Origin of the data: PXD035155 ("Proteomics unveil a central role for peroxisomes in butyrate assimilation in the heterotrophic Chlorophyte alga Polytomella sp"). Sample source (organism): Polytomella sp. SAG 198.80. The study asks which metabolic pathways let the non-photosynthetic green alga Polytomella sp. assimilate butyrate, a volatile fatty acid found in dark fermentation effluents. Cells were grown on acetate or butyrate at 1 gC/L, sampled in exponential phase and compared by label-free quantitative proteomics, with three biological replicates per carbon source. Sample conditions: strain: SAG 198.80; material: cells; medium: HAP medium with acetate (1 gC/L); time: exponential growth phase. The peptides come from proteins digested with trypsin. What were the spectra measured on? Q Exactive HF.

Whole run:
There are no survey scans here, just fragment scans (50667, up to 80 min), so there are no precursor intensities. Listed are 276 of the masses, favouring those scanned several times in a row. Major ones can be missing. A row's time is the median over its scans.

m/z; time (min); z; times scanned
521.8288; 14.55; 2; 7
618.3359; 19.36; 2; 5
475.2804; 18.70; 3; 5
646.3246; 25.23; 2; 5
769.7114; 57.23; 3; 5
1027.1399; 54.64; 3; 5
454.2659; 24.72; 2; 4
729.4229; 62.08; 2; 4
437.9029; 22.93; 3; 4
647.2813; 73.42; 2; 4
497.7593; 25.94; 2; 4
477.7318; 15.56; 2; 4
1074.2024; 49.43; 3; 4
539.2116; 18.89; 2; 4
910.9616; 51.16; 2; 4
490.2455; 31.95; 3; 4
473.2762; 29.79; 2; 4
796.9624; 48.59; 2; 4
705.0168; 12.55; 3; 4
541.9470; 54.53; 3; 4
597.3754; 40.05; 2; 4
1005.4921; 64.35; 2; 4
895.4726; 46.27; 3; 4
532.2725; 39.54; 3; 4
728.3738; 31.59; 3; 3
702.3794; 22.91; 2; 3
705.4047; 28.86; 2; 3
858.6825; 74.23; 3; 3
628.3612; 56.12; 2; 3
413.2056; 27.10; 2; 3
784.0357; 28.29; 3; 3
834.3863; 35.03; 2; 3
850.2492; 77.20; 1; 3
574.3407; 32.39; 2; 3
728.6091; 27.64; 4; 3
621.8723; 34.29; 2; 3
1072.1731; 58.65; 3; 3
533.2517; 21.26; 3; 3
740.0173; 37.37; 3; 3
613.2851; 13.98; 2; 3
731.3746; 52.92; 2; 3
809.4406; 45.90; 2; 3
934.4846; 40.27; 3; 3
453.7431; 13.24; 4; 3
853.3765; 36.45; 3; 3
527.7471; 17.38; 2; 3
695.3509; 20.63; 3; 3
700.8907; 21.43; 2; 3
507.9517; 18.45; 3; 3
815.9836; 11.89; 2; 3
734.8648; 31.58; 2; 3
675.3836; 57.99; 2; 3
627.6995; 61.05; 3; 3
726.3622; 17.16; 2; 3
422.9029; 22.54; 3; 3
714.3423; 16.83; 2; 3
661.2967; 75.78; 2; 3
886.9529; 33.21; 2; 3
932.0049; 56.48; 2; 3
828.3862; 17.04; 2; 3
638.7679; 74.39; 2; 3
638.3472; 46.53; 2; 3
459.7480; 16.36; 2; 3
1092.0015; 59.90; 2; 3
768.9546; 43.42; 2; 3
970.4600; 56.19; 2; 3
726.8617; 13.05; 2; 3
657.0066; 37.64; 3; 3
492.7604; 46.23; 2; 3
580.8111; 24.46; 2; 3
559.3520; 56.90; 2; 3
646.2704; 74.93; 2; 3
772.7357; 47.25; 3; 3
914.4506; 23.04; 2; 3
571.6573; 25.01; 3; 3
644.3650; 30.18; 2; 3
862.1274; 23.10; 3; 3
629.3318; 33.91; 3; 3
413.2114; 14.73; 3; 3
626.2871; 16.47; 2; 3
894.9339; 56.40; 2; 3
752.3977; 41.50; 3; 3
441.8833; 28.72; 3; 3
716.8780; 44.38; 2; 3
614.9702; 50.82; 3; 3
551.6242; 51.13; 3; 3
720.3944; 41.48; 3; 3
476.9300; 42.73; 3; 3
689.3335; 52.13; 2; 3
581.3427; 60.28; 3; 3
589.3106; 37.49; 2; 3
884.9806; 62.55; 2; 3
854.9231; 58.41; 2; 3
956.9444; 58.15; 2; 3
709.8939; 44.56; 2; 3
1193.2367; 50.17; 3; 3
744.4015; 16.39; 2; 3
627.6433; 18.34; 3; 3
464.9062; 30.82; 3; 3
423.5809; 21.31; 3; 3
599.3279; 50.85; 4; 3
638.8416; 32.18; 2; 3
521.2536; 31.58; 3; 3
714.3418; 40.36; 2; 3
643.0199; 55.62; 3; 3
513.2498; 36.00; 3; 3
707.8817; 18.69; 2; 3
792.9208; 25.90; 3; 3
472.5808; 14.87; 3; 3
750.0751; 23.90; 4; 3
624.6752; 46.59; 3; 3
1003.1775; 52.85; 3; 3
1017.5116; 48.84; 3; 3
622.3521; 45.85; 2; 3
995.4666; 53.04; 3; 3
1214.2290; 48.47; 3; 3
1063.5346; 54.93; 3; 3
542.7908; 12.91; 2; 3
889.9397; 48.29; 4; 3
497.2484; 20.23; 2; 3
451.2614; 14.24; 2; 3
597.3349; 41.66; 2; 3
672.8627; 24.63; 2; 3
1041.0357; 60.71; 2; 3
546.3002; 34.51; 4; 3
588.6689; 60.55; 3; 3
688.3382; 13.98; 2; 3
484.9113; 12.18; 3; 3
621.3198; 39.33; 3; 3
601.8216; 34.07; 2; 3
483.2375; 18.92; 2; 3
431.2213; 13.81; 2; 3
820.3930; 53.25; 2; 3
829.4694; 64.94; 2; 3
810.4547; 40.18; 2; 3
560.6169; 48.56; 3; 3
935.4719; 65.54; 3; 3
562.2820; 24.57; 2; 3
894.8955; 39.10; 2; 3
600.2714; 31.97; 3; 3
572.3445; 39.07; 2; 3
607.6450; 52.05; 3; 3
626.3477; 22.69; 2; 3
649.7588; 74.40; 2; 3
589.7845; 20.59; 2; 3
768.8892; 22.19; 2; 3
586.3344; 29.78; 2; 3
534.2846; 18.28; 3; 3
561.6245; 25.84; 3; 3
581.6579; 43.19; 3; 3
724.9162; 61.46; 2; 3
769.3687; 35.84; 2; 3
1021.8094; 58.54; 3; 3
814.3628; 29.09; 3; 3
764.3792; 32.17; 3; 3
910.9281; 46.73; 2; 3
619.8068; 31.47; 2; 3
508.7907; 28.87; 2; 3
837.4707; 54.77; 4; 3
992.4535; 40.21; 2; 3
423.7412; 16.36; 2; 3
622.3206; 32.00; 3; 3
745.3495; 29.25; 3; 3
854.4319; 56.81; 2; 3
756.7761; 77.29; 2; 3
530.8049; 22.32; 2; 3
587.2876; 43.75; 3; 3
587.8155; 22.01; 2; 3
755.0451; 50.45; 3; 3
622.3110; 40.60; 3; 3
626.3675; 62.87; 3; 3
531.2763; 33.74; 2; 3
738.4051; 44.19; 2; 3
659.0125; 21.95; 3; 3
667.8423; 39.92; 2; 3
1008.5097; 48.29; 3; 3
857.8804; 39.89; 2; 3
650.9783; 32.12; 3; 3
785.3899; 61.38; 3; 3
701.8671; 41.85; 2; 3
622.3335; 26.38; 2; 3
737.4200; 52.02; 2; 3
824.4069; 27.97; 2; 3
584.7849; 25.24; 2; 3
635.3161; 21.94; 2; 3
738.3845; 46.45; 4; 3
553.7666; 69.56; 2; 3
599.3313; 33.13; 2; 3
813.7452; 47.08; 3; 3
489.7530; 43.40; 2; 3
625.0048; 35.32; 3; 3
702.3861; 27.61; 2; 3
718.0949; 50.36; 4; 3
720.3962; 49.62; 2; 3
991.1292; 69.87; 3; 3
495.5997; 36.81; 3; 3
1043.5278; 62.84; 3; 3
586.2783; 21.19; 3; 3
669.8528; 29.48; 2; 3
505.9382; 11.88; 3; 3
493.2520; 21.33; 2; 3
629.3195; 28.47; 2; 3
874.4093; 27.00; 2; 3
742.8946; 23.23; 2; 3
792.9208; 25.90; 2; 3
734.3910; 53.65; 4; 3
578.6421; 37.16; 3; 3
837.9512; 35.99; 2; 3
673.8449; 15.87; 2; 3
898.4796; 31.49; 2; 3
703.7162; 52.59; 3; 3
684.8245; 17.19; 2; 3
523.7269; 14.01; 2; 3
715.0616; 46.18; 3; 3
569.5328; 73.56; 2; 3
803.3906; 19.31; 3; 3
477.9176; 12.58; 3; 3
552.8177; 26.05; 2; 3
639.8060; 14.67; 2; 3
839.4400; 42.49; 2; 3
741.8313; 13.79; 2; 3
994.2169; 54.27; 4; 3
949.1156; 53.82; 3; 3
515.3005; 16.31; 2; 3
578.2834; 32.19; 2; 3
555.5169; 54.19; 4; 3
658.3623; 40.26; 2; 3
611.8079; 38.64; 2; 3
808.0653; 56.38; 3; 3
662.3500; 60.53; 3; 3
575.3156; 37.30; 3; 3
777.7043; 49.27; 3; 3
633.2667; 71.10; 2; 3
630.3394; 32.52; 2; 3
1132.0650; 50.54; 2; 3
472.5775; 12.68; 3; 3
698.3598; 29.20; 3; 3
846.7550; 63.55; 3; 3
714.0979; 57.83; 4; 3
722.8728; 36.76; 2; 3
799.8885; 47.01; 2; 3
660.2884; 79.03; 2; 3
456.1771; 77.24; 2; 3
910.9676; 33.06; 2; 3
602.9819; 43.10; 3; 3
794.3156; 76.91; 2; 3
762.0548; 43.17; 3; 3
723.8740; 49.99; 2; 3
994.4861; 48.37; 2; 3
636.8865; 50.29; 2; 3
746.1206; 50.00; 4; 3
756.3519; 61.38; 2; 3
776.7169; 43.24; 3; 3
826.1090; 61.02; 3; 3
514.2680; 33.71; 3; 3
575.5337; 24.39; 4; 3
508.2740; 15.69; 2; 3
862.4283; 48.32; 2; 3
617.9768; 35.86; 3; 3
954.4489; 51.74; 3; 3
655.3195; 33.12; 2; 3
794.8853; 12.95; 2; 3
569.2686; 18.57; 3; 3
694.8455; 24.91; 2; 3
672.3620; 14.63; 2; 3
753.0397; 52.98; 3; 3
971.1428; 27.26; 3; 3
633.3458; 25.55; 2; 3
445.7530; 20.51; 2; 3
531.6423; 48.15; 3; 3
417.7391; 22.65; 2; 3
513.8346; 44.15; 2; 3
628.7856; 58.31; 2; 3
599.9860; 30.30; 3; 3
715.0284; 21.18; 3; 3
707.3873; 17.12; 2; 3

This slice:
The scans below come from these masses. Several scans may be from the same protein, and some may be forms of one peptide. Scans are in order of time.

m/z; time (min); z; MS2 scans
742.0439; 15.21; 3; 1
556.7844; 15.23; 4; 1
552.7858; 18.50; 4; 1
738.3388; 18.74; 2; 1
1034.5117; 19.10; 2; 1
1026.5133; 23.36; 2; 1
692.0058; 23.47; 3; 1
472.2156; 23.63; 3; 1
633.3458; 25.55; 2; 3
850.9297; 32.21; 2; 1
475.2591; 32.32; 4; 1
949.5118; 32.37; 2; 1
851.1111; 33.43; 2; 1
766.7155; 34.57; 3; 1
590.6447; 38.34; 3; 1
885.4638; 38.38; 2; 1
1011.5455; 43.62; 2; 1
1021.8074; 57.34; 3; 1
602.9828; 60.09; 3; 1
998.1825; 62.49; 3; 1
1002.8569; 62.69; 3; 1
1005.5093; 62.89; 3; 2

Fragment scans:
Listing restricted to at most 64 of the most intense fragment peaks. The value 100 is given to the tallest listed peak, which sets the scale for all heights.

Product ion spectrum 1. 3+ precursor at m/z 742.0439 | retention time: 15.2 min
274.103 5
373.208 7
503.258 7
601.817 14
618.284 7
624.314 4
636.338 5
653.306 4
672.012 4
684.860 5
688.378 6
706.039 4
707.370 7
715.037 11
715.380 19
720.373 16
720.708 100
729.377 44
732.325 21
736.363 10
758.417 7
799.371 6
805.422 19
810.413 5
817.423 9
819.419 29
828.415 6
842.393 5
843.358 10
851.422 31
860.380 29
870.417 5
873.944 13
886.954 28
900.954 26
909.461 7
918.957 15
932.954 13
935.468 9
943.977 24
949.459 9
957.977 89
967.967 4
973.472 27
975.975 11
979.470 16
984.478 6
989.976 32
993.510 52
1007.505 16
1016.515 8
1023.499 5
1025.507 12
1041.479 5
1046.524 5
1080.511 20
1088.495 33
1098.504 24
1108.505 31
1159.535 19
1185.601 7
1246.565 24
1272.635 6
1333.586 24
Ranking:
* RGVVFEETQRPGTPM[+15.9949]YNVK 0.90
Protein: Elongation factor Tu, chloroplastic (PPAR00522_LOCUS3207, A0A6U0UDS7, Polytomella parva)
Peak annotations: [(601.817, "b10++"), (688.378, "b6"), (720.373, "b13-H2O++"), (720.708, "parent-CH4SO+++"), (729.377, "b13++"), (736.363, "parent-NH3+++"), (817.423, "b7"), (851.422, "b15++"), (932.954, "b16++"), (989.976, "b17++"), (1025.507, "y18-H2O++"), (1046.524, "b9"), (1185.601, "b10-NH3")]
Looks chimeric with: FSSADLQNDNVDR, 2+, precursor 740.83. Ions: y4 503.258, y5 618.284, y6 732.325, y7 860.380, y8 973.472, y9 1088.495, y10 1159.535, y11 1246.565

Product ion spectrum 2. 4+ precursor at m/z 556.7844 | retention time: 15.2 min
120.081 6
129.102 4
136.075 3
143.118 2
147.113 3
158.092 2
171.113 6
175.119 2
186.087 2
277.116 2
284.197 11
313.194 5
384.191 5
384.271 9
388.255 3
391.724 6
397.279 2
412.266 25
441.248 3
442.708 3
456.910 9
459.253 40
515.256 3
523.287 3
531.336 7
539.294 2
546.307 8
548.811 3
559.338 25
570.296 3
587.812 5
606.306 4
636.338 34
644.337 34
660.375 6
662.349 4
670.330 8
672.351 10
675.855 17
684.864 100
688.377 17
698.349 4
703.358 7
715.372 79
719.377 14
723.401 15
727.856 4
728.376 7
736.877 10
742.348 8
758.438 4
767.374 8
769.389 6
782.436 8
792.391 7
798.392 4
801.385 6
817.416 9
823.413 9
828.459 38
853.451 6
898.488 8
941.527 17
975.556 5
Ranking:
* RGVVFEETQRPGTPM[+15.9949]YNVK 0.99
Protein: Elongation factor Tu, chloroplastic (PPAR00522_LOCUS3207, A0A6U0UDS7, Polytomella parva)
Peak annotations: [(120.081, "imm F"), (129.102, "y1-H2O"), (136.075, "imm Y"), (147.113, "y1"), (313.194, "b3"), (384.191, "y6++"), (384.271, "a4"), (412.266, "b4"), (515.256, "b9-NH3++"), (523.287, "y4"), (531.336, "a5"), (559.338, "b5"), (688.377, "b6"), (767.374, "y6"), (769.389, "b14-NH3++"), (817.416, "b7")]

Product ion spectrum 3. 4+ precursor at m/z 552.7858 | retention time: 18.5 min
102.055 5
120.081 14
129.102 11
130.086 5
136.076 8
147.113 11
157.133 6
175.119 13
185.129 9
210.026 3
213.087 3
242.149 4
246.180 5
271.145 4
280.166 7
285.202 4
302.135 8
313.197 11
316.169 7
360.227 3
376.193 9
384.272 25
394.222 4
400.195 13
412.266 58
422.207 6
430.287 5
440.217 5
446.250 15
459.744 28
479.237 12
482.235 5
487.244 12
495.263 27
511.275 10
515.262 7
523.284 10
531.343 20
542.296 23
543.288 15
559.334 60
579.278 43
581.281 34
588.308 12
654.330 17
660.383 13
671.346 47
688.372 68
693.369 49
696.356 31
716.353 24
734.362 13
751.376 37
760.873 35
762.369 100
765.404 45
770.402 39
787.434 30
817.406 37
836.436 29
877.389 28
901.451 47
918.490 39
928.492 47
Compared with scan 2, the neutral mass is about 15.99 Da lighter. Shared peaks include scan 2's b3, b4, b5, b6, b7, y1 and y4. Shifted by that mass, divided by the ion's charge: scan 2's y6 to 751.376, y6++ to 376.193.
Ranking:
* RGVVFEETQRPGTPMYNVK 0.99
Protein: Elongation factor Tu, chloroplastic (PPAR00522_LOCUS3207, A0A6U0UDS7, Polytomella parva)
Peak annotations: [(102.055, "imm E"), (120.081, "imm F"), (129.102, "y1-H2O"), (130.086, "y1-NH3"), (136.076, "imm Y"), (147.113, "y1"), (246.180, "y2"), (280.166, "b5++"), (285.202, "a3"), (313.197, "b3"), (360.227, "y3"), (376.193, "y6++"), (384.272, "a4"), (412.266, "b4"), (459.744, "b8++"), (515.262, "b9-NH3++"), (523.284, "y4"), (559.334, "b5"), (654.330, "y5"), (660.383, "a6"), (671.346, "b6-NH3"), (688.372, "b6"), (696.356, "y12++"), (734.362, "y6-NH3"), (751.376, "y6"), (760.873, "y13++"), (817.406, "b7"), (901.451, "b8-NH3")]

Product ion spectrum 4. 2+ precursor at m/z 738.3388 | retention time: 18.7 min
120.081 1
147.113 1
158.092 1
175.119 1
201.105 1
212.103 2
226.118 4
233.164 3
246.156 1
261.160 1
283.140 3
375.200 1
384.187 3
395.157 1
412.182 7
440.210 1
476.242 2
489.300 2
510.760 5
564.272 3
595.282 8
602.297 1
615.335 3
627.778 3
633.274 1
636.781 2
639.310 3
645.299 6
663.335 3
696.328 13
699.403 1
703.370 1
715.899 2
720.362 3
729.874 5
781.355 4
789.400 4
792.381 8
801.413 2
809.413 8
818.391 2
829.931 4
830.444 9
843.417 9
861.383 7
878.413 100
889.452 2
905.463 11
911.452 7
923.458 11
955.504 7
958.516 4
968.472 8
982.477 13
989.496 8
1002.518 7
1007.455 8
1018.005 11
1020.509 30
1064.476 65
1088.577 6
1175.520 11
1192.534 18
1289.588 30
Ranking:
* NAPQGEPWGYEAR with an M+1 precursor 0.90
* N[+0.9840]APQGEPWGYEAR 0.05
Protein: TNase-like domain-containing protein (PPAR00522_LOCUS2987, A0A7S0YB08, Polytomella parva)
Peak annotations, assuming the first: [(158.092, "a2"), (175.119, "y1"), (226.118, "internal PQ"), (246.156, "y2"), (283.140, "b3"), (375.200, "y3"), (412.182, "internal PQGE"), (595.282, "y5"), (636.781, "y11-NH3++"), (645.299, "y11++"), (781.355, "y6"), (861.383, "y7-NH3"), (878.413, "y7"), (1007.455, "y8"), (1064.476, "y9"), (1175.520, "y10-NH3"), (1192.534, "y10"), (1289.588, "y11")]

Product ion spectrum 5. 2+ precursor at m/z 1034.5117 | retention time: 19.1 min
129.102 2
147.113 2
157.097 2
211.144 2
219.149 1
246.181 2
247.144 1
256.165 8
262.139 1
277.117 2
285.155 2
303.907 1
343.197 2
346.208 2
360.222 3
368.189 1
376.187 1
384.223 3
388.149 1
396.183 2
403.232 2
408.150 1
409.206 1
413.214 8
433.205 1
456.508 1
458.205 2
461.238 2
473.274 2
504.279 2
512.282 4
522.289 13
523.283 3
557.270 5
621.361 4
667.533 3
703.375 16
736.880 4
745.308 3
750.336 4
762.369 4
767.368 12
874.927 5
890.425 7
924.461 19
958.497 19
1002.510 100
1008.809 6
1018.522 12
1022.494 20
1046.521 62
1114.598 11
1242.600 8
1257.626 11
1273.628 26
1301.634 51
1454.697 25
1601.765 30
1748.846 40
Relative to scan 2, this peptide measures about 156.10 Da lighter. Shared peaks include that scan's y1, y4 and y6. Shifted by that mass: scan 2's b3 to 157.097 (b2 here), b4 to 256.165 (b3 here), b5 to 403.232 (b4 here).
Ranking:
* GVVFEETQRPGTPM[+15.9949]YNVK 0.99
Protein: Elongation factor Tu, chloroplastic (PPAR00522_LOCUS3207, A0A6U0UDS7, Polytomella parva)
Peak annotations: [(129.102, "a2"), (147.113, "y1"), (157.097, "b2"), (246.181, "y2"), (256.165, "b3"), (343.197, "y3-NH3"), (346.208, "internal VVF"), (360.222, "y3"), (376.187, "internal VFE"), (403.232, "b4"), (523.283, "y4"), (703.375, "y6-CH4SO"), (750.336, "y6-NH3"), (762.369, "b7"), (767.368, "y6"), (890.425, "b8"), (958.497, "y9-CH4SO"), (1002.510, "parent-CH4SO++"), (1018.522, "a9"), (1022.494, "y9"), (1046.521, "b9"), (1114.598, "y10-CH4SO"), (1301.634, "b12"), (1748.846, "y15-CH4SO")]

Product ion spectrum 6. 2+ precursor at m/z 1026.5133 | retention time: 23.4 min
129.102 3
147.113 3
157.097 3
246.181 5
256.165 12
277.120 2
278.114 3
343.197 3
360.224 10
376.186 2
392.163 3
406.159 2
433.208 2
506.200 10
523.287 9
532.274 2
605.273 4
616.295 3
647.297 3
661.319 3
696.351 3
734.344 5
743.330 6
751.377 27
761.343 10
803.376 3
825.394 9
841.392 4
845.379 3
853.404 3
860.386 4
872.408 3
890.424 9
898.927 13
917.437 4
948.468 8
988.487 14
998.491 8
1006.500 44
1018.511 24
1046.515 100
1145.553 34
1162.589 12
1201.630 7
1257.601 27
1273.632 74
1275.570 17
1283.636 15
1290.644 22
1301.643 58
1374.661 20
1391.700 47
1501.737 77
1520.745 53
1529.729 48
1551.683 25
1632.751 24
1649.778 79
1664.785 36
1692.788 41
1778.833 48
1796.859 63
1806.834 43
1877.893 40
Against scan 5, the neutral mass is about 16.00 Da lighter. Recurring here: that scan's b3, b8, b9, b12, y1, y2, y3 and y4. Moved by the same mass: that scan's y6 to 751.377, y9 to 1006.500.
Ranking:
* GVVFEETQRPGTPMYNVK 0.99
Protein: Elongation factor Tu, chloroplastic (PPAR00522_LOCUS3207, A0A6U0UDS7, Polytomella parva)
Peak annotations: [(129.102, "a2"), (147.113, "y1"), (157.097, "b2"), (246.181, "y2"), (256.165, "b3"), (278.114, "internal YN"), (343.197, "y3-NH3"), (360.224, "y3"), (376.186, "internal VFE"), (392.163, "internal PMY"), (406.159, "internal FEE"), (506.200, "internal PMYN"), (523.287, "y4"), (532.274, "b5"), (605.273, "internal PMYNV"), (661.319, "b6"), (696.351, "y12++"), (734.344, "y6-NH3"), (751.377, "y6"), (825.394, "y14++"), (872.408, "b8-H2O"), (890.424, "b8"), (898.927, "y15++"), (948.468, "y16++"), (988.487, "y9-H2O"), (1006.500, "y9"), (1046.515, "b9"), (1145.553, "y10-NH3"), (1162.589, "y10"), (1273.632, "y11-NH3"), (1283.636, "b12-H2O"), (1290.644, "y11"), (1301.643, "b12"), (1374.661, "y12-NH3"), (1391.700, "y12"), (1501.737, "a14"), (1520.745, "y13"), (1529.729, "b14"), (1632.751, "y14-NH3"), (1649.778, "y14"), (1692.788, "b15"), (1778.833, "y15-H2O"), (1796.859, "y15"), (1806.834, "b16"), (1877.893, "y16-H2O")]

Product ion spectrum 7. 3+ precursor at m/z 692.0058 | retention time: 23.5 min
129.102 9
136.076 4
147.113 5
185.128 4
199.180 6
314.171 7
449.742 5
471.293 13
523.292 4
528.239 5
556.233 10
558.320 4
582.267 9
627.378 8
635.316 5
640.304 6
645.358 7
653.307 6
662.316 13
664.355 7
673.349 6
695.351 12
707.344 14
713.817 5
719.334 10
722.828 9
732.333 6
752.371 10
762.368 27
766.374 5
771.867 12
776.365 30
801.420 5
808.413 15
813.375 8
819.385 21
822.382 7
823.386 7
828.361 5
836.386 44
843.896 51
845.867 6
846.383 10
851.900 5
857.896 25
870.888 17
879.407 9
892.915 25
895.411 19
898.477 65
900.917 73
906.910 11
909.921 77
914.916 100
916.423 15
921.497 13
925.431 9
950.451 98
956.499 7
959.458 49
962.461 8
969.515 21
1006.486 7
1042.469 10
Ranking: no peptide assigned

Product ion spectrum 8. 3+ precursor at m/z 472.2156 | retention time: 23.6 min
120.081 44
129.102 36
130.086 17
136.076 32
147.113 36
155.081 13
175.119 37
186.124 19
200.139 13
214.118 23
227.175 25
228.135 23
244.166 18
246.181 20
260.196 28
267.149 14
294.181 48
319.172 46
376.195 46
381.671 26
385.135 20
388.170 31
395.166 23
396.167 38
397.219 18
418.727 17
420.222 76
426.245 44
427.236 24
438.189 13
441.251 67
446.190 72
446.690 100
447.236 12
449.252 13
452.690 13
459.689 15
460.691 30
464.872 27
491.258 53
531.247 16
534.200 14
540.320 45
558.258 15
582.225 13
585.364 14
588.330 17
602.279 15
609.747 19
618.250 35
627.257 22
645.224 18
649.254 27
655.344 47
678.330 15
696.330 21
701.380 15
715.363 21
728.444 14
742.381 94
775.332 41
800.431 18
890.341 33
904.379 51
Ranking: none found

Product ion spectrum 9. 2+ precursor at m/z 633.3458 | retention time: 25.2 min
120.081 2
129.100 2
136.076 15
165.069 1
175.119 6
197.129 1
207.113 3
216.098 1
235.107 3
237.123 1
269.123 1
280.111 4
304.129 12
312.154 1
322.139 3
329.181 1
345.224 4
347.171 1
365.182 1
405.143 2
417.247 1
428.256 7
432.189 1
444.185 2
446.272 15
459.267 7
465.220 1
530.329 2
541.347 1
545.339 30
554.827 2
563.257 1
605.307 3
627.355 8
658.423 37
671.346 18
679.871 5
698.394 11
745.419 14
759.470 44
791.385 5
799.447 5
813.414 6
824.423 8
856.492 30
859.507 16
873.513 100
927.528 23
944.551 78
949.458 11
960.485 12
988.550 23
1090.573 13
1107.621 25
Ranking:
* GTYANTLVTGIR 0.99
Protein: Elongation factor Tu, chloroplastic (PPAR00522_LOCUS3207, A0A6U0UDS7, Polytomella parva)
Peak annotations: [(136.076, "imm Y"), (175.119, "y1"), (207.113, "internal YA-CO"), (216.098, "internal NT"), (235.107, "internal YA"), (304.129, "b3-H2O"), (322.139, "b3"), (329.181, "internal NTL"), (345.224, "y3"), (446.272, "y4"), (545.339, "y5"), (658.423, "y6"), (759.470, "y7"), (856.492, "y8-NH3"), (873.513, "y8"), (927.528, "y9-NH3"), (944.551, "y9"), (960.485, "b10-H2O"), (1107.621, "y10")]

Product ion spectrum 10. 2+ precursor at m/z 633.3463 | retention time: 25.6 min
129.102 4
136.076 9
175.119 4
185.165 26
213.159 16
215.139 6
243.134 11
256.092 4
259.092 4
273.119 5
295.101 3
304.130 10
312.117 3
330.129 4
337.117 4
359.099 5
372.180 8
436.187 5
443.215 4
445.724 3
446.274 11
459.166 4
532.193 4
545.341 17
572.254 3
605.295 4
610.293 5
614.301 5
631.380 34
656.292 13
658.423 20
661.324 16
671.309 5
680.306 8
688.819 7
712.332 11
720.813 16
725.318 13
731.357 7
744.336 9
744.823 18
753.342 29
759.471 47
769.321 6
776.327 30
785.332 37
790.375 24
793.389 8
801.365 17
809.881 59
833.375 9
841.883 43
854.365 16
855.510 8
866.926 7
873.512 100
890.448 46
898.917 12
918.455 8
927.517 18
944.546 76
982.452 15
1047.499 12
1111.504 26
The same precursor as scan 9 and at about the same time. Recurring here: scan 9's y1, y4, y5, y6, y7, y8 and y9.
Ranking:
* GTYANTLVTGIR 0.99
Protein: Elongation factor Tu, chloroplastic (PPAR00522_LOCUS3207, A0A6U0UDS7, Polytomella parva)
Peak annotations: [(136.076, "imm Y"), (175.119, "y1"), (304.130, "b3-H2O"), (446.274, "y4"), (545.341, "y5"), (658.423, "y6"), (759.471, "y7"), (855.510, "y8-H2O"), (873.512, "y8"), (927.517, "y9-NH3"), (944.546, "y9")]

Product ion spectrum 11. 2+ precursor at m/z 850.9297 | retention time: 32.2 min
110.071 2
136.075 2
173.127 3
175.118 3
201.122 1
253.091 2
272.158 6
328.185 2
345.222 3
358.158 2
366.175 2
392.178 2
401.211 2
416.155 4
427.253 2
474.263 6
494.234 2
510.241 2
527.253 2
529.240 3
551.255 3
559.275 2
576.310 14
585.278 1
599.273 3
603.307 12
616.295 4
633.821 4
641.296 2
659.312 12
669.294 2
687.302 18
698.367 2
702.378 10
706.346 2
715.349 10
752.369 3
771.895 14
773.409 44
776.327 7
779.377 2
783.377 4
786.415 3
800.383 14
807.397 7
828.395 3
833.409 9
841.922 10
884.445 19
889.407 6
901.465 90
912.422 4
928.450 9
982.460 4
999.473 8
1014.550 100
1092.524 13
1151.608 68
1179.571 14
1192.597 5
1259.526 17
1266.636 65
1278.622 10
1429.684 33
Ranking:
* SALYDHLQAVEEVAR 0.99
Protein: TNase-like domain-containing protein (PPAR00522_LOCUS2987, A0A7S0YB08, Polytomella parva)
Peak annotations: [(110.071, "imm H"), (136.075, "imm Y"), (175.118, "y1"), (253.091, "internal DH"), (272.158, "b3"), (345.222, "y3"), (358.158, "internal VEE"), (366.175, "internal DHL"), (392.178, "internal LYD"), (416.155, "internal YDH"), (474.263, "y4"), (494.234, "internal DHLQ"), (529.240, "internal LYDH"), (576.310, "y10++"), (603.307, "y5"), (633.821, "y11++"), (659.312, "a6"), (669.294, "b6-H2O"), (687.302, "b6"), (702.378, "y6"), (706.346, "y12-H2O++"), (715.349, "y12++"), (771.895, "y13++"), (773.409, "y7"), (800.383, "b7"), (841.922, "parent-H2O++"), (884.445, "y8-NH3"), (901.465, "y8"), (928.450, "b8"), (982.460, "b9-NH3"), (999.473, "b9"), (1014.550, "y9"), (1151.608, "y10"), (1266.636, "y11"), (1429.684, "y12")]

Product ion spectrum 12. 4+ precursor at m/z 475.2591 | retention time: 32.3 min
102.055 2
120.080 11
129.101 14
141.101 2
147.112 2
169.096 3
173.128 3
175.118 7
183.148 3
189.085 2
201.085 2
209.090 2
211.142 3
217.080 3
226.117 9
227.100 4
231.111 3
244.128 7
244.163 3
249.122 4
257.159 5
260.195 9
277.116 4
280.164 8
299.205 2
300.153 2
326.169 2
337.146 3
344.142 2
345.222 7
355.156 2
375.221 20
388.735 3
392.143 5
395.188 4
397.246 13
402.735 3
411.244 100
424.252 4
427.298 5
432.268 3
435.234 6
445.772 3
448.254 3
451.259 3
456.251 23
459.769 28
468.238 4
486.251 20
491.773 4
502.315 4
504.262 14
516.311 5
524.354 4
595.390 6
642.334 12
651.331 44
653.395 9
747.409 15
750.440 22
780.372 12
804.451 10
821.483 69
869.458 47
Ranking:
* KGLKPEPAPLSEFEDKL 0.99
Protein: Elongation factor Tu, chloroplastic (PPAR00522_LOCUS3207, A0A6U0UDS7, Polytomella parva)
Peak annotations: [(102.055, "imm E"), (120.080, "imm F"), (141.101, "b3-H2O++"), (169.096, "b2-NH3"), (183.148, "internal PL-CO"), (189.085, "internal SE-CO"), (209.090, "internal PE-H2O"), (211.142, "internal PL"), (217.080, "internal SE"), (227.100, "internal PE"), (244.128, "internal DK"), (249.122, "internal EF-CO"), (260.195, "y2"), (277.116, "internal EF"), (299.205, "b3"), (326.169, "y5++"), (375.221, "y3"), (392.143, "internal FED"), (395.188, "internal PEPA"), (402.735, "b8-NH3++"), (411.244, "b8++"), (427.298, "b4"), (451.259, "b9-NH3++"), (459.769, "b9++"), (486.251, "y4-H2O"), (504.262, "y4"), (516.311, "b10++"), (524.354, "b5"), (651.331, "y5"), (653.395, "b6"), (750.440, "b7"), (780.372, "y6"), (804.451, "b8-NH3"), (821.483, "b8")]

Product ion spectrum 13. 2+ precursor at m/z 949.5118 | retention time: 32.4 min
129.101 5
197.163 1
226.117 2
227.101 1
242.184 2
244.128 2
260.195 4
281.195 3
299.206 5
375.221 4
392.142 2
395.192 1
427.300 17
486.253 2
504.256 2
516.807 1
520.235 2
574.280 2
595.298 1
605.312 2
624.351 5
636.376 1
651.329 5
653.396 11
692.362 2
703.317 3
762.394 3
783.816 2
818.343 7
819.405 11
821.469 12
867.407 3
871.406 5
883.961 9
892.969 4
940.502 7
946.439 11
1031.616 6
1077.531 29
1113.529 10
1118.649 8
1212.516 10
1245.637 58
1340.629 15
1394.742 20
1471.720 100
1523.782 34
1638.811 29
The same neutral mass as scan 12, in a different charge state and at about the same time. Recurring here: scan 12's b3, b4, b6, y2, y3, y4 and y5.
Ranking:
* KGLKPEPAPLSEFEDKL 0.99
Protein: Elongation factor Tu, chloroplastic (PPAR00522_LOCUS3207, A0A6U0UDS7, Polytomella parva)
Peak annotations: [(227.101, "internal PE"), (242.184, "y2-H2O"), (244.128, "internal DK"), (260.195, "y2"), (281.195, "b3-H2O"), (299.206, "b3"), (375.221, "y3"), (392.142, "internal FED"), (395.192, "internal PEPA"), (427.300, "b4"), (486.253, "y4-H2O"), (504.256, "y4"), (520.235, "internal FEDK"), (574.280, "internal PLSEF"), (624.351, "b12++"), (636.376, "b6-NH3"), (651.329, "y5"), (653.396, "b6"), (762.394, "b14++"), (867.407, "y7"), (883.961, "b16++"), (940.502, "parent-H2O++"), (1031.616, "b10"), (1077.531, "y9"), (1118.649, "b11"), (1245.637, "y11"), (1394.742, "b13"), (1471.720, "y13"), (1523.782, "b14"), (1638.811, "b15")]

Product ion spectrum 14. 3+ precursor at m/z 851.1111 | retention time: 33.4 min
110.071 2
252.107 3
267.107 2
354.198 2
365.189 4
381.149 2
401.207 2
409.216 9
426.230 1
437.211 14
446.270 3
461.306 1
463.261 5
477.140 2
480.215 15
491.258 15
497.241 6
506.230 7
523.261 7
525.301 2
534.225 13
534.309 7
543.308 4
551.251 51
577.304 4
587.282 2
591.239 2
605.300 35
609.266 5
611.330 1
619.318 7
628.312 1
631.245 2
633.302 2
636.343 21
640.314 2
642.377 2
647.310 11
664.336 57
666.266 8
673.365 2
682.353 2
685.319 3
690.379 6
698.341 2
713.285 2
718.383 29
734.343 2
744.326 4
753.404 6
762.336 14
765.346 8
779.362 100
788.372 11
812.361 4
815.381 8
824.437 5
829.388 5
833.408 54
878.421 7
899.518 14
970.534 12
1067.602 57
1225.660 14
Ranking:
* VPLDEEEKAAATASAPAGSLVLDAPK with an M+1 precursor 0.60
* something unlisted 0.40
Protein: Ubiquitinyl hydrolase 1 (PPAR00522_LOCUS19986, A0A7S0VK95, Polytomella parva), if the peptide is right
Peak annotations: [(497.241, "b9-H2O++"), (525.301, "y5-H2O"), (534.309, "y11++"), (543.308, "y5"), (642.377, "y6"), (690.379, "y15-H2O++"), (698.341, "b14-NH3++"), (812.361, "b7"), (899.518, "y9"), (970.534, "y10"), (1067.602, "y11"), (1225.660, "y13")]

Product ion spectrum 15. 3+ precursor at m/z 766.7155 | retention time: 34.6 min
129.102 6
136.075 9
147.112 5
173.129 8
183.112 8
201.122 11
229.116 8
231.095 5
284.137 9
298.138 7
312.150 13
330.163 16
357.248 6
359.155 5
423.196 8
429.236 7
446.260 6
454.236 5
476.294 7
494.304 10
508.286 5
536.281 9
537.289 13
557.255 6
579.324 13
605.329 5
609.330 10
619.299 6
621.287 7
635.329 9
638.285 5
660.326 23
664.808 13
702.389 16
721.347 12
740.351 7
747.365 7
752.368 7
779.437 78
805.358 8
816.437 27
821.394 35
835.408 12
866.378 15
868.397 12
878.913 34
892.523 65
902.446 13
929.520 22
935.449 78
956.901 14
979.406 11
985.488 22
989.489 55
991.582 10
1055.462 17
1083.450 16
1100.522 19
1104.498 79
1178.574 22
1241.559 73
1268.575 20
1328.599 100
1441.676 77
Ranking:
* VTEVLDSILSHDSAEQQAEVK 0.99
Protein: Ubiquitinyl hydrolase 1 (PPAR00522_LOCUS19986, A0A7S0VK95, Polytomella parva)
Peak annotations: [(129.102, "y1-H2O"), (147.112, "y1"), (173.129, "a2"), (183.112, "b2-H2O"), (201.122, "b2"), (229.116, "internal EV"), (231.095, "internal TE"), (312.150, "b3-H2O"), (330.163, "b3"), (429.236, "b4"), (446.260, "y4"), (621.287, "y11++"), (664.808, "y12++"), (702.389, "y6"), (721.347, "y13++"), (821.394, "y15++"), (878.913, "y16++"), (902.446, "y8"), (935.449, "y17++"), (989.489, "y9"), (1104.498, "y10"), (1241.559, "y11"), (1328.599, "y12"), (1441.676, "y13")]

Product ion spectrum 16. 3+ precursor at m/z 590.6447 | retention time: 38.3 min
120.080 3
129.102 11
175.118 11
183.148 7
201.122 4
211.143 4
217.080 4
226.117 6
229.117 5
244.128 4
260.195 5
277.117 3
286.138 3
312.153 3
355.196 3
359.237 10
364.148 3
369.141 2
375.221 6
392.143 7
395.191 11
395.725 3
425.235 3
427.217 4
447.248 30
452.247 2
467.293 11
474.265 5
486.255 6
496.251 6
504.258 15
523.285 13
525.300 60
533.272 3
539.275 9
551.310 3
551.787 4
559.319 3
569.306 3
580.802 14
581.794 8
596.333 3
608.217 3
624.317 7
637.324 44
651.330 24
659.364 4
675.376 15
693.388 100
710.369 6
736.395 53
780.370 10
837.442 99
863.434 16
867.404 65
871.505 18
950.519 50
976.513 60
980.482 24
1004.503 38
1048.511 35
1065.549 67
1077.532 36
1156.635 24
Compared with scan 12, this peptide measures about 128.10 Da lighter. Shared peaks include scan 12's y2, y3, y4, y5 and y6. Moved by the same mass, divided by the ion's charge: that scan's b6 to 525.300 (b5 here), b8 to 693.388 (b7 here), b9++ to 395.725 (b8++ here).
Ranking:
* GLKPEPAPLSEFEDKL 0.99
Protein: Elongation factor Tu, chloroplastic (PPAR00522_LOCUS3207, A0A6U0UDS7, Polytomella parva)
Peak annotations: [(120.080, "imm F"), (260.195, "y2"), (355.196, "internal KPE"), (364.148, "internal SEF"), (375.221, "y3"), (392.143, "internal FED"), (395.191, "internal PEPA"), (395.725, "b8++"), (427.217, "internal PLSE"), (452.247, "internal KPEP"), (486.255, "y4-H2O"), (504.258, "y4"), (525.300, "b5"), (539.275, "y9++"), (551.787, "b11-NH3++"), (651.330, "y5"), (675.376, "b7-H2O"), (693.388, "b7"), (780.370, "y6"), (867.404, "y7"), (980.482, "y8"), (1077.532, "y9")]

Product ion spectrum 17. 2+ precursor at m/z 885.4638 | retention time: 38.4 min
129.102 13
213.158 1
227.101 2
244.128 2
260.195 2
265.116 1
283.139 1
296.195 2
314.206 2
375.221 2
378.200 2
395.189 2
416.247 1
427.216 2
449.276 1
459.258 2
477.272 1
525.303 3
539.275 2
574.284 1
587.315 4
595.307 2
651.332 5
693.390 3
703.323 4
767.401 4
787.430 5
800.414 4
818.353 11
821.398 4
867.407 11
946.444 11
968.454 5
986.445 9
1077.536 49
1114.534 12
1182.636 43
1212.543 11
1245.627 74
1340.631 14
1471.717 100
The same neutral mass as scan 16, in a different charge state and at about the same time. Shared peaks include that scan's b5, b7, y2, y3, y5, y7, y9 and y9++.
Ranking:
* GLKPEPAPLSEFEDKL 0.99
Protein: Elongation factor Tu, chloroplastic (PPAR00522_LOCUS3207, A0A6U0UDS7, Polytomella parva)
Peak annotations: [(227.101, "internal PE"), (244.128, "internal DK"), (260.195, "y2"), (375.221, "y3"), (395.189, "internal PEPA"), (427.216, "internal PLSE"), (525.303, "b5"), (539.275, "y9++"), (574.284, "internal PLSEF"), (595.307, "internal PAPLSE"), (651.332, "y5"), (693.390, "b7"), (703.323, "internal PLSEFE"), (800.414, "y14++"), (867.407, "y7"), (1077.536, "y9"), (1245.627, "y11"), (1471.717, "y13")]

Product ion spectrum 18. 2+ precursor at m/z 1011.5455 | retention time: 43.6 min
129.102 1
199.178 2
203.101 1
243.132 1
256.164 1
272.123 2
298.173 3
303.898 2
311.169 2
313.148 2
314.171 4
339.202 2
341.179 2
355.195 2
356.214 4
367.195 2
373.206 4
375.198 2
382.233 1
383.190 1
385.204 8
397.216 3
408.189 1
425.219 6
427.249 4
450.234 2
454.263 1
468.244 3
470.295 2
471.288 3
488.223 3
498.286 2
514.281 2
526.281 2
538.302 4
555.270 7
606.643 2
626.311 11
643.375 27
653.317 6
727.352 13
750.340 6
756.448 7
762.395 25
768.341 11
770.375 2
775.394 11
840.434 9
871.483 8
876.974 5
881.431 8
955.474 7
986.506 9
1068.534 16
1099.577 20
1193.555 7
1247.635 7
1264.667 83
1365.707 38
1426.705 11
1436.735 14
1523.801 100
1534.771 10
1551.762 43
Ranking:
* ILEAAPGGGGVLDDLPSQLAK with an M+1 precursor 0.90
Protein: Ubiquitinyl hydrolase 1 (PPAR00522_LOCUS19986, A0A7S0VK95, Polytomella parva)
Peak annotations: [(129.102, "y1-H2O"), (199.178, "a2"), (272.123, "internal EAA"), (298.173, "internal LPS"), (313.148, "internal PSQ"), (356.214, "b3"), (385.204, "internal LEAA"), (427.249, "b4"), (470.295, "a5"), (498.286, "b5"), (643.375, "y6"), (756.448, "y7"), (762.395, "y16++"), (871.483, "y8"), (986.506, "y9"), (1099.577, "y10"), (1247.635, "b14-H2O"), (1523.801, "y16")]

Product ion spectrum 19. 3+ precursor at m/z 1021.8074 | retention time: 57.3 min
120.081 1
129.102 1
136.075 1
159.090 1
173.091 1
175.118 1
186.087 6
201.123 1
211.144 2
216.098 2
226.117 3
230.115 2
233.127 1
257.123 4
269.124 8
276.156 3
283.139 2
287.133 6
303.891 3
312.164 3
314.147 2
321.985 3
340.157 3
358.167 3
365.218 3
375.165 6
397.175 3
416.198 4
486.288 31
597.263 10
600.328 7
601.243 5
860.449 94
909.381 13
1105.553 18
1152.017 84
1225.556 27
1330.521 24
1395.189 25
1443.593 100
Ranking:
* ANTAGQAFPQC[+57.0215]VFDHWEMLPYNPLEK 0.90
Protein: Elongation factor Tu, chloroplastic (PPAR00522_LOCUS3207, A0A6U0UDS7, Polytomella parva)
Peak annotations: [(120.081, "imm F"), (129.102, "y1-H2O"), (136.075, "imm Y"), (159.090, "imm W"), (173.091, "internal TA"), (186.087, "b2"), (211.144, "internal LP"), (216.098, "internal NT"), (226.117, "internal PQ"), (257.123, "internal AGQ"), (269.124, "b3-H2O"), (276.156, "y2"), (287.133, "b3"), (340.157, "b4-H2O"), (358.167, "b4"), (375.165, "internal PYN"), (397.175, "b5-H2O"), (486.288, "y4"), (597.263, "b7-NH3"), (600.328, "y5"), (860.449, "y7"), (1152.017, "y18++"), (1225.556, "y19++")]

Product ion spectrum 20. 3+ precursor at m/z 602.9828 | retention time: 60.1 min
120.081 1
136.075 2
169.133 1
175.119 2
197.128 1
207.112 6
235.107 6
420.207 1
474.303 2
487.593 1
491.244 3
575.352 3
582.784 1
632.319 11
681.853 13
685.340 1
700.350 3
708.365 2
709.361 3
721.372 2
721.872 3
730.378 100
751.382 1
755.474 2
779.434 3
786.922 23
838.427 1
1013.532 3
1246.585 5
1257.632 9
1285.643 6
Ranking:
* AYLPVVESFGFTSVLR, carrying a sodium ion in place of a proton (+21.982 Da) at an undetermined site 0.90
Protein: Elongation factor Tu, chloroplastic (PPAR00522_LOCUS3207, A0A6U0UDS7, Polytomella parva)
Peak annotations: [(120.081, "imm F"), (136.075, "imm Y"), (169.133, "internal PV-CO"), (175.119, "y1"), (197.128, "internal PV"), (207.112, "a2"), (235.107, "b2"), (474.303, "y4"), (575.352, "y5"), (582.784, "y10++"), (632.319, "y11++"), (681.853, "y12++"), (721.372, "y13-H2O++"), (721.872, "y13-NH3++"), (730.378, "y13++"), (779.434, "y7"), (786.922, "y14++"), (1013.532, "y9")]

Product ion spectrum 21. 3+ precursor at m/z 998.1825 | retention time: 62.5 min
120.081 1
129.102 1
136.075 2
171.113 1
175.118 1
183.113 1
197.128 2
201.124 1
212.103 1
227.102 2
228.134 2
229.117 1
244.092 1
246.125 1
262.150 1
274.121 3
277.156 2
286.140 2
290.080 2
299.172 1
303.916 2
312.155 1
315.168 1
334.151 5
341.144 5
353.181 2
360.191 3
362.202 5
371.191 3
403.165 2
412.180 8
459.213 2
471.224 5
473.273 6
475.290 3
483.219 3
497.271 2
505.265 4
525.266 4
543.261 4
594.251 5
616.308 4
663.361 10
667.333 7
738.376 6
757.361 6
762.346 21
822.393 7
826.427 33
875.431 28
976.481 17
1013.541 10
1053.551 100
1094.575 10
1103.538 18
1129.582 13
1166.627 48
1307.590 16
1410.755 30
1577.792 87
Ranking:
* LC[+57.0215]EPVYLVEIQAPENALGGIYSTLNTK 0.90
Protein: Elongation factor Tu, chloroplastic (PPAR00522_LOCUS3207, A0A6U0UDS7, Polytomella parva)
Peak annotations: [(129.102, "y1-H2O"), (136.075, "imm Y"), (171.113, "internal LG"), (197.128, "internal PV"), (201.124, "internal VE-CO"), (227.102, "internal EP"), (228.134, "internal LN"), (229.117, "internal VE"), (244.092, "internal EN"), (246.125, "a2"), (274.121, "b2"), (290.080, "internal C[+57.0215]E"), (299.172, "internal NAL"), (341.144, "internal PEN"), (353.181, "internal EIQ-H2O"), (360.191, "internal PVY"), (362.202, "y3"), (371.191, "internal EIQ"), (403.165, "b3"), (412.180, "internal APEN"), (473.273, "internal PVYL"), (475.290, "y4"), (505.265, "internal YLVE"), (525.266, "internal PENAL"), (663.361, "y6"), (762.346, "b6"), (826.427, "y7"), (875.431, "b7"), (1053.551, "y10"), (1103.538, "b9"), (1166.627, "y11"), (1577.792, "y15")]

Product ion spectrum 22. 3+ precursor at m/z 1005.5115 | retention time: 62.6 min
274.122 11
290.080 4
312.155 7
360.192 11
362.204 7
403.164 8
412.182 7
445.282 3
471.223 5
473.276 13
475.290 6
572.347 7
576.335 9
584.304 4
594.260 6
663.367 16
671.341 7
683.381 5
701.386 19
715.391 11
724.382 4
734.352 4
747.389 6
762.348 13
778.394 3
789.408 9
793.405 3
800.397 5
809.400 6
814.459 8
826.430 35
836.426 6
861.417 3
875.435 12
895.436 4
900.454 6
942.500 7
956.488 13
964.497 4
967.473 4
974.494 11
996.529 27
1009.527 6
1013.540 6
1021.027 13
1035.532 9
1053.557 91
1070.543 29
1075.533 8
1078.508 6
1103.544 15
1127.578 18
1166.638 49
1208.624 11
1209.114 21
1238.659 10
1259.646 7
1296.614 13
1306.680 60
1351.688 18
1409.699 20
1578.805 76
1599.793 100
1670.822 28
Compared with scan 21, the neutral mass is about 21.99 Da heavier. The peaks in common include scan 21's b7, b9, y3, y4, y6, y7, y10 and y11. Moved by the same mass: that scan's y15 to 1599.793.
Ranking:
* LC[+57.0215]EPVYLVEIQAPENALGGIYSTLNTK + a sodium ion in place of a proton (+21.982 Da) (site open) 0.90
Protein: Elongation factor Tu, chloroplastic (PPAR00522_LOCUS3207, A0A6U0UDS7, Polytomella parva)
Peak annotations: [(274.122, "b2"), (290.080, "internal C[+57.0215]E"), (360.192, "internal PVY"), (362.204, "y3"), (403.164, "b3"), (473.276, "internal PVYL"), (475.290, "y4"), (572.347, "internal PVYLV"), (576.335, "y5"), (663.367, "y6"), (701.386, "internal PVYLVE"), (734.352, "a6"), (762.348, "b6"), (800.397, "y15++"), (809.400, "y7-NH3"), (826.430, "y7"), (875.435, "b7"), (956.488, "y18++"), (974.494, "b8"), (996.529, "y9"), (1021.027, "y19++"), (1035.532, "y10-H2O"), (1053.557, "y10"), (1070.543, "y20++"), (1103.544, "b9"), (1166.638, "y11"), (1208.624, "y22++"), (1306.680, "y24++"), (1599.793, "y15"), (1670.822, "y16")]

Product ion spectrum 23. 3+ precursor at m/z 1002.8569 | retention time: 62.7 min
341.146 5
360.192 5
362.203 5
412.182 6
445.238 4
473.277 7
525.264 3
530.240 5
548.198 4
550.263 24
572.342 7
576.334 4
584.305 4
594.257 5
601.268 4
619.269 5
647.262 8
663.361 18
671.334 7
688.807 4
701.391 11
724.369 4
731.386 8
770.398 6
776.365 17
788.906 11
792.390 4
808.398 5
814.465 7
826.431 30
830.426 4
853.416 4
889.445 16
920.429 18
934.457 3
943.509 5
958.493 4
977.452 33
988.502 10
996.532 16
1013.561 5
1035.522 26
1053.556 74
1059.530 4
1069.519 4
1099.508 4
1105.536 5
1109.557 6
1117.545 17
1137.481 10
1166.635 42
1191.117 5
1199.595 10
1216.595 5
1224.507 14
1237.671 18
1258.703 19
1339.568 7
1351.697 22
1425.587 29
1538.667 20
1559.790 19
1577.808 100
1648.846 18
Against scan 21, this peptide measures about 14.02 Da heavier. Shared peaks include that scan's y3, y6, y7, y10, y11 and y15. Moved by the same mass: that scan's b6 to 776.365, b7 to 889.445, b9 to 1117.545.
Ranking:
* LC[+71.0371]EPVYLVEIQAPENALGGIYSTLNTK 0.70
* something unlisted 0.30
Protein: Elongation factor Tu, chloroplastic (PPAR00522_LOCUS3207, A0A6U0UDS7, Polytomella parva), if the peptide is right
Peak annotations: [(341.146, "internal PEN"), (360.192, "internal PVY"), (362.203, "y3"), (412.182, "internal APEN"), (473.277, "internal PVYL"), (525.264, "internal PENAL"), (572.342, "internal PVYLV"), (576.334, "y5"), (663.361, "y6"), (776.365, "b6"), (826.431, "y7"), (889.445, "b7"), (988.502, "b8"), (996.532, "y9"), (1053.556, "y10"), (1117.545, "b9"), (1166.635, "y11"), (1237.671, "y12"), (1351.697, "y13"), (1559.790, "y15-H2O"), (1577.808, "y15"), (1648.846, "y16")]

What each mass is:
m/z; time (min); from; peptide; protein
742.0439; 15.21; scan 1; RGVVFEETQRPGTPM[+15.9949]YNVK; Elongation factor Tu, chloroplastic (A0A6U0UDS7)
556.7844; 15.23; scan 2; RGVVFEETQRPGTPM[+15.9949]YNVK; Elongation factor Tu, chloroplastic (A0A6U0UDS7)
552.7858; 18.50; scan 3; RGVVFEETQRPGTPMYNVK; Elongation factor Tu, chloroplastic (A0A6U0UDS7)
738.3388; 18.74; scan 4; NAPQGEPWGYEAR with an M+1 precursor; TNase-like domain-containing protein (A0A7S0YB08)
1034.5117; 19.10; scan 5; GVVFEETQRPGTPM[+15.9949]YNVK; Elongation factor Tu, chloroplastic (A0A6U0UDS7)
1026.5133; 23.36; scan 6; GVVFEETQRPGTPMYNVK; Elongation factor Tu, chloroplastic (A0A6U0UDS7)
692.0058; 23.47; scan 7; no label; -
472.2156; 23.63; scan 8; no label; -
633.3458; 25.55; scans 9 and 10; GTYANTLVTGIR; Elongation factor Tu, chloroplastic (A0A6U0UDS7)
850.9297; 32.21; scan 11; SALYDHLQAVEEVAR; TNase-like domain-containing protein (A0A7S0YB08)
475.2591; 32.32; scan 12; KGLKPEPAPLSEFEDKL; Elongation factor Tu, chloroplastic (A0A6U0UDS7)
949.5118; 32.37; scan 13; KGLKPEPAPLSEFEDKL; Elongation factor Tu, chloroplastic (A0A6U0UDS7)
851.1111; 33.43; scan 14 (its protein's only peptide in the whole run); VPLDEEEKAAATASAPAGSLVLDAPK with an M+1 precursor (uncertain); Ubiquitinyl hydrolase 1 (A0A7S0VK95), if the peptide is right (rests on one peptide)
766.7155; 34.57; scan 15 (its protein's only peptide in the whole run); VTEVLDSILSHDSAEQQAEVK; Ubiquitinyl hydrolase 1 (A0A7S0VK95) (rests on one peptide)
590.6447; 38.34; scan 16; GLKPEPAPLSEFEDKL; Elongation factor Tu, chloroplastic (A0A6U0UDS7)
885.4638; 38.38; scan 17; GLKPEPAPLSEFEDKL; Elongation factor Tu, chloroplastic (A0A6U0UDS7)
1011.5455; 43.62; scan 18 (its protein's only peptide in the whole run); ILEAAPGGGGVLDDLPSQLAK with an M+1 precursor; Ubiquitinyl hydrolase 1 (A0A7S0VK95) (rests on one peptide)
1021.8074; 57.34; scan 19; ANTAGQAFPQC[+57.0215]VFDHWEMLPYNPLEK; Elongation factor Tu, chloroplastic (A0A6U0UDS7)
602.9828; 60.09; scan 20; AYLPVVESFGFTSVLR with a sodium ion in place of a proton (+21.982 Da) (unlocalised); Elongation factor Tu, chloroplastic (A0A6U0UDS7)
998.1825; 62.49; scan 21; LC[+57.0215]EPVYLVEIQAPENALGGIYSTLNTK; Elongation factor Tu, chloroplastic (A0A6U0UDS7)
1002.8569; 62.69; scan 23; LC[+71.0371]EPVYLVEIQAPENALGGIYSTLNTK (uncertain); Elongation factor Tu, chloroplastic (A0A6U0UDS7), if the peptide is right
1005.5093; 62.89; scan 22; LC[+57.0215]EPVYLVEIQAPENALGGIYSTLNTK + a sodium ion in place of a proton (+21.982 Da) (site open); Elongation factor Tu, chloroplastic (A0A6U0UDS7)

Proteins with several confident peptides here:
- Scans 1, 2, 3, 5, 6, 9, 10, 12, 13, 16, 17, 19, 20, 21 and 22: 8 peptides of Elongation factor Tu, chloroplastic (PPAR00522_LOCUS3207, A0A6U0UDS7, Polytomella parva). These scans cover residues 727-826 and 829-845 of its 845 residues. Scan 23 may belong here too.
- Scans 4 and 11: 2 peptides of TNase-like domain-containing protein (PPAR00522_LOCUS2987, A0A7S0YB08, Polytomella parva). These scans cover residues 82-94 and 191-205 of its 424 residues.
- Scans 15 and 18: 2 peptides of Ubiquitinyl hydrolase 1 (PPAR00522_LOCUS19986, A0A7S0VK95, Polytomella parva). These scans cover residues 163-183 and 381-401 of its 649 residues. Scan 14 may belong here too.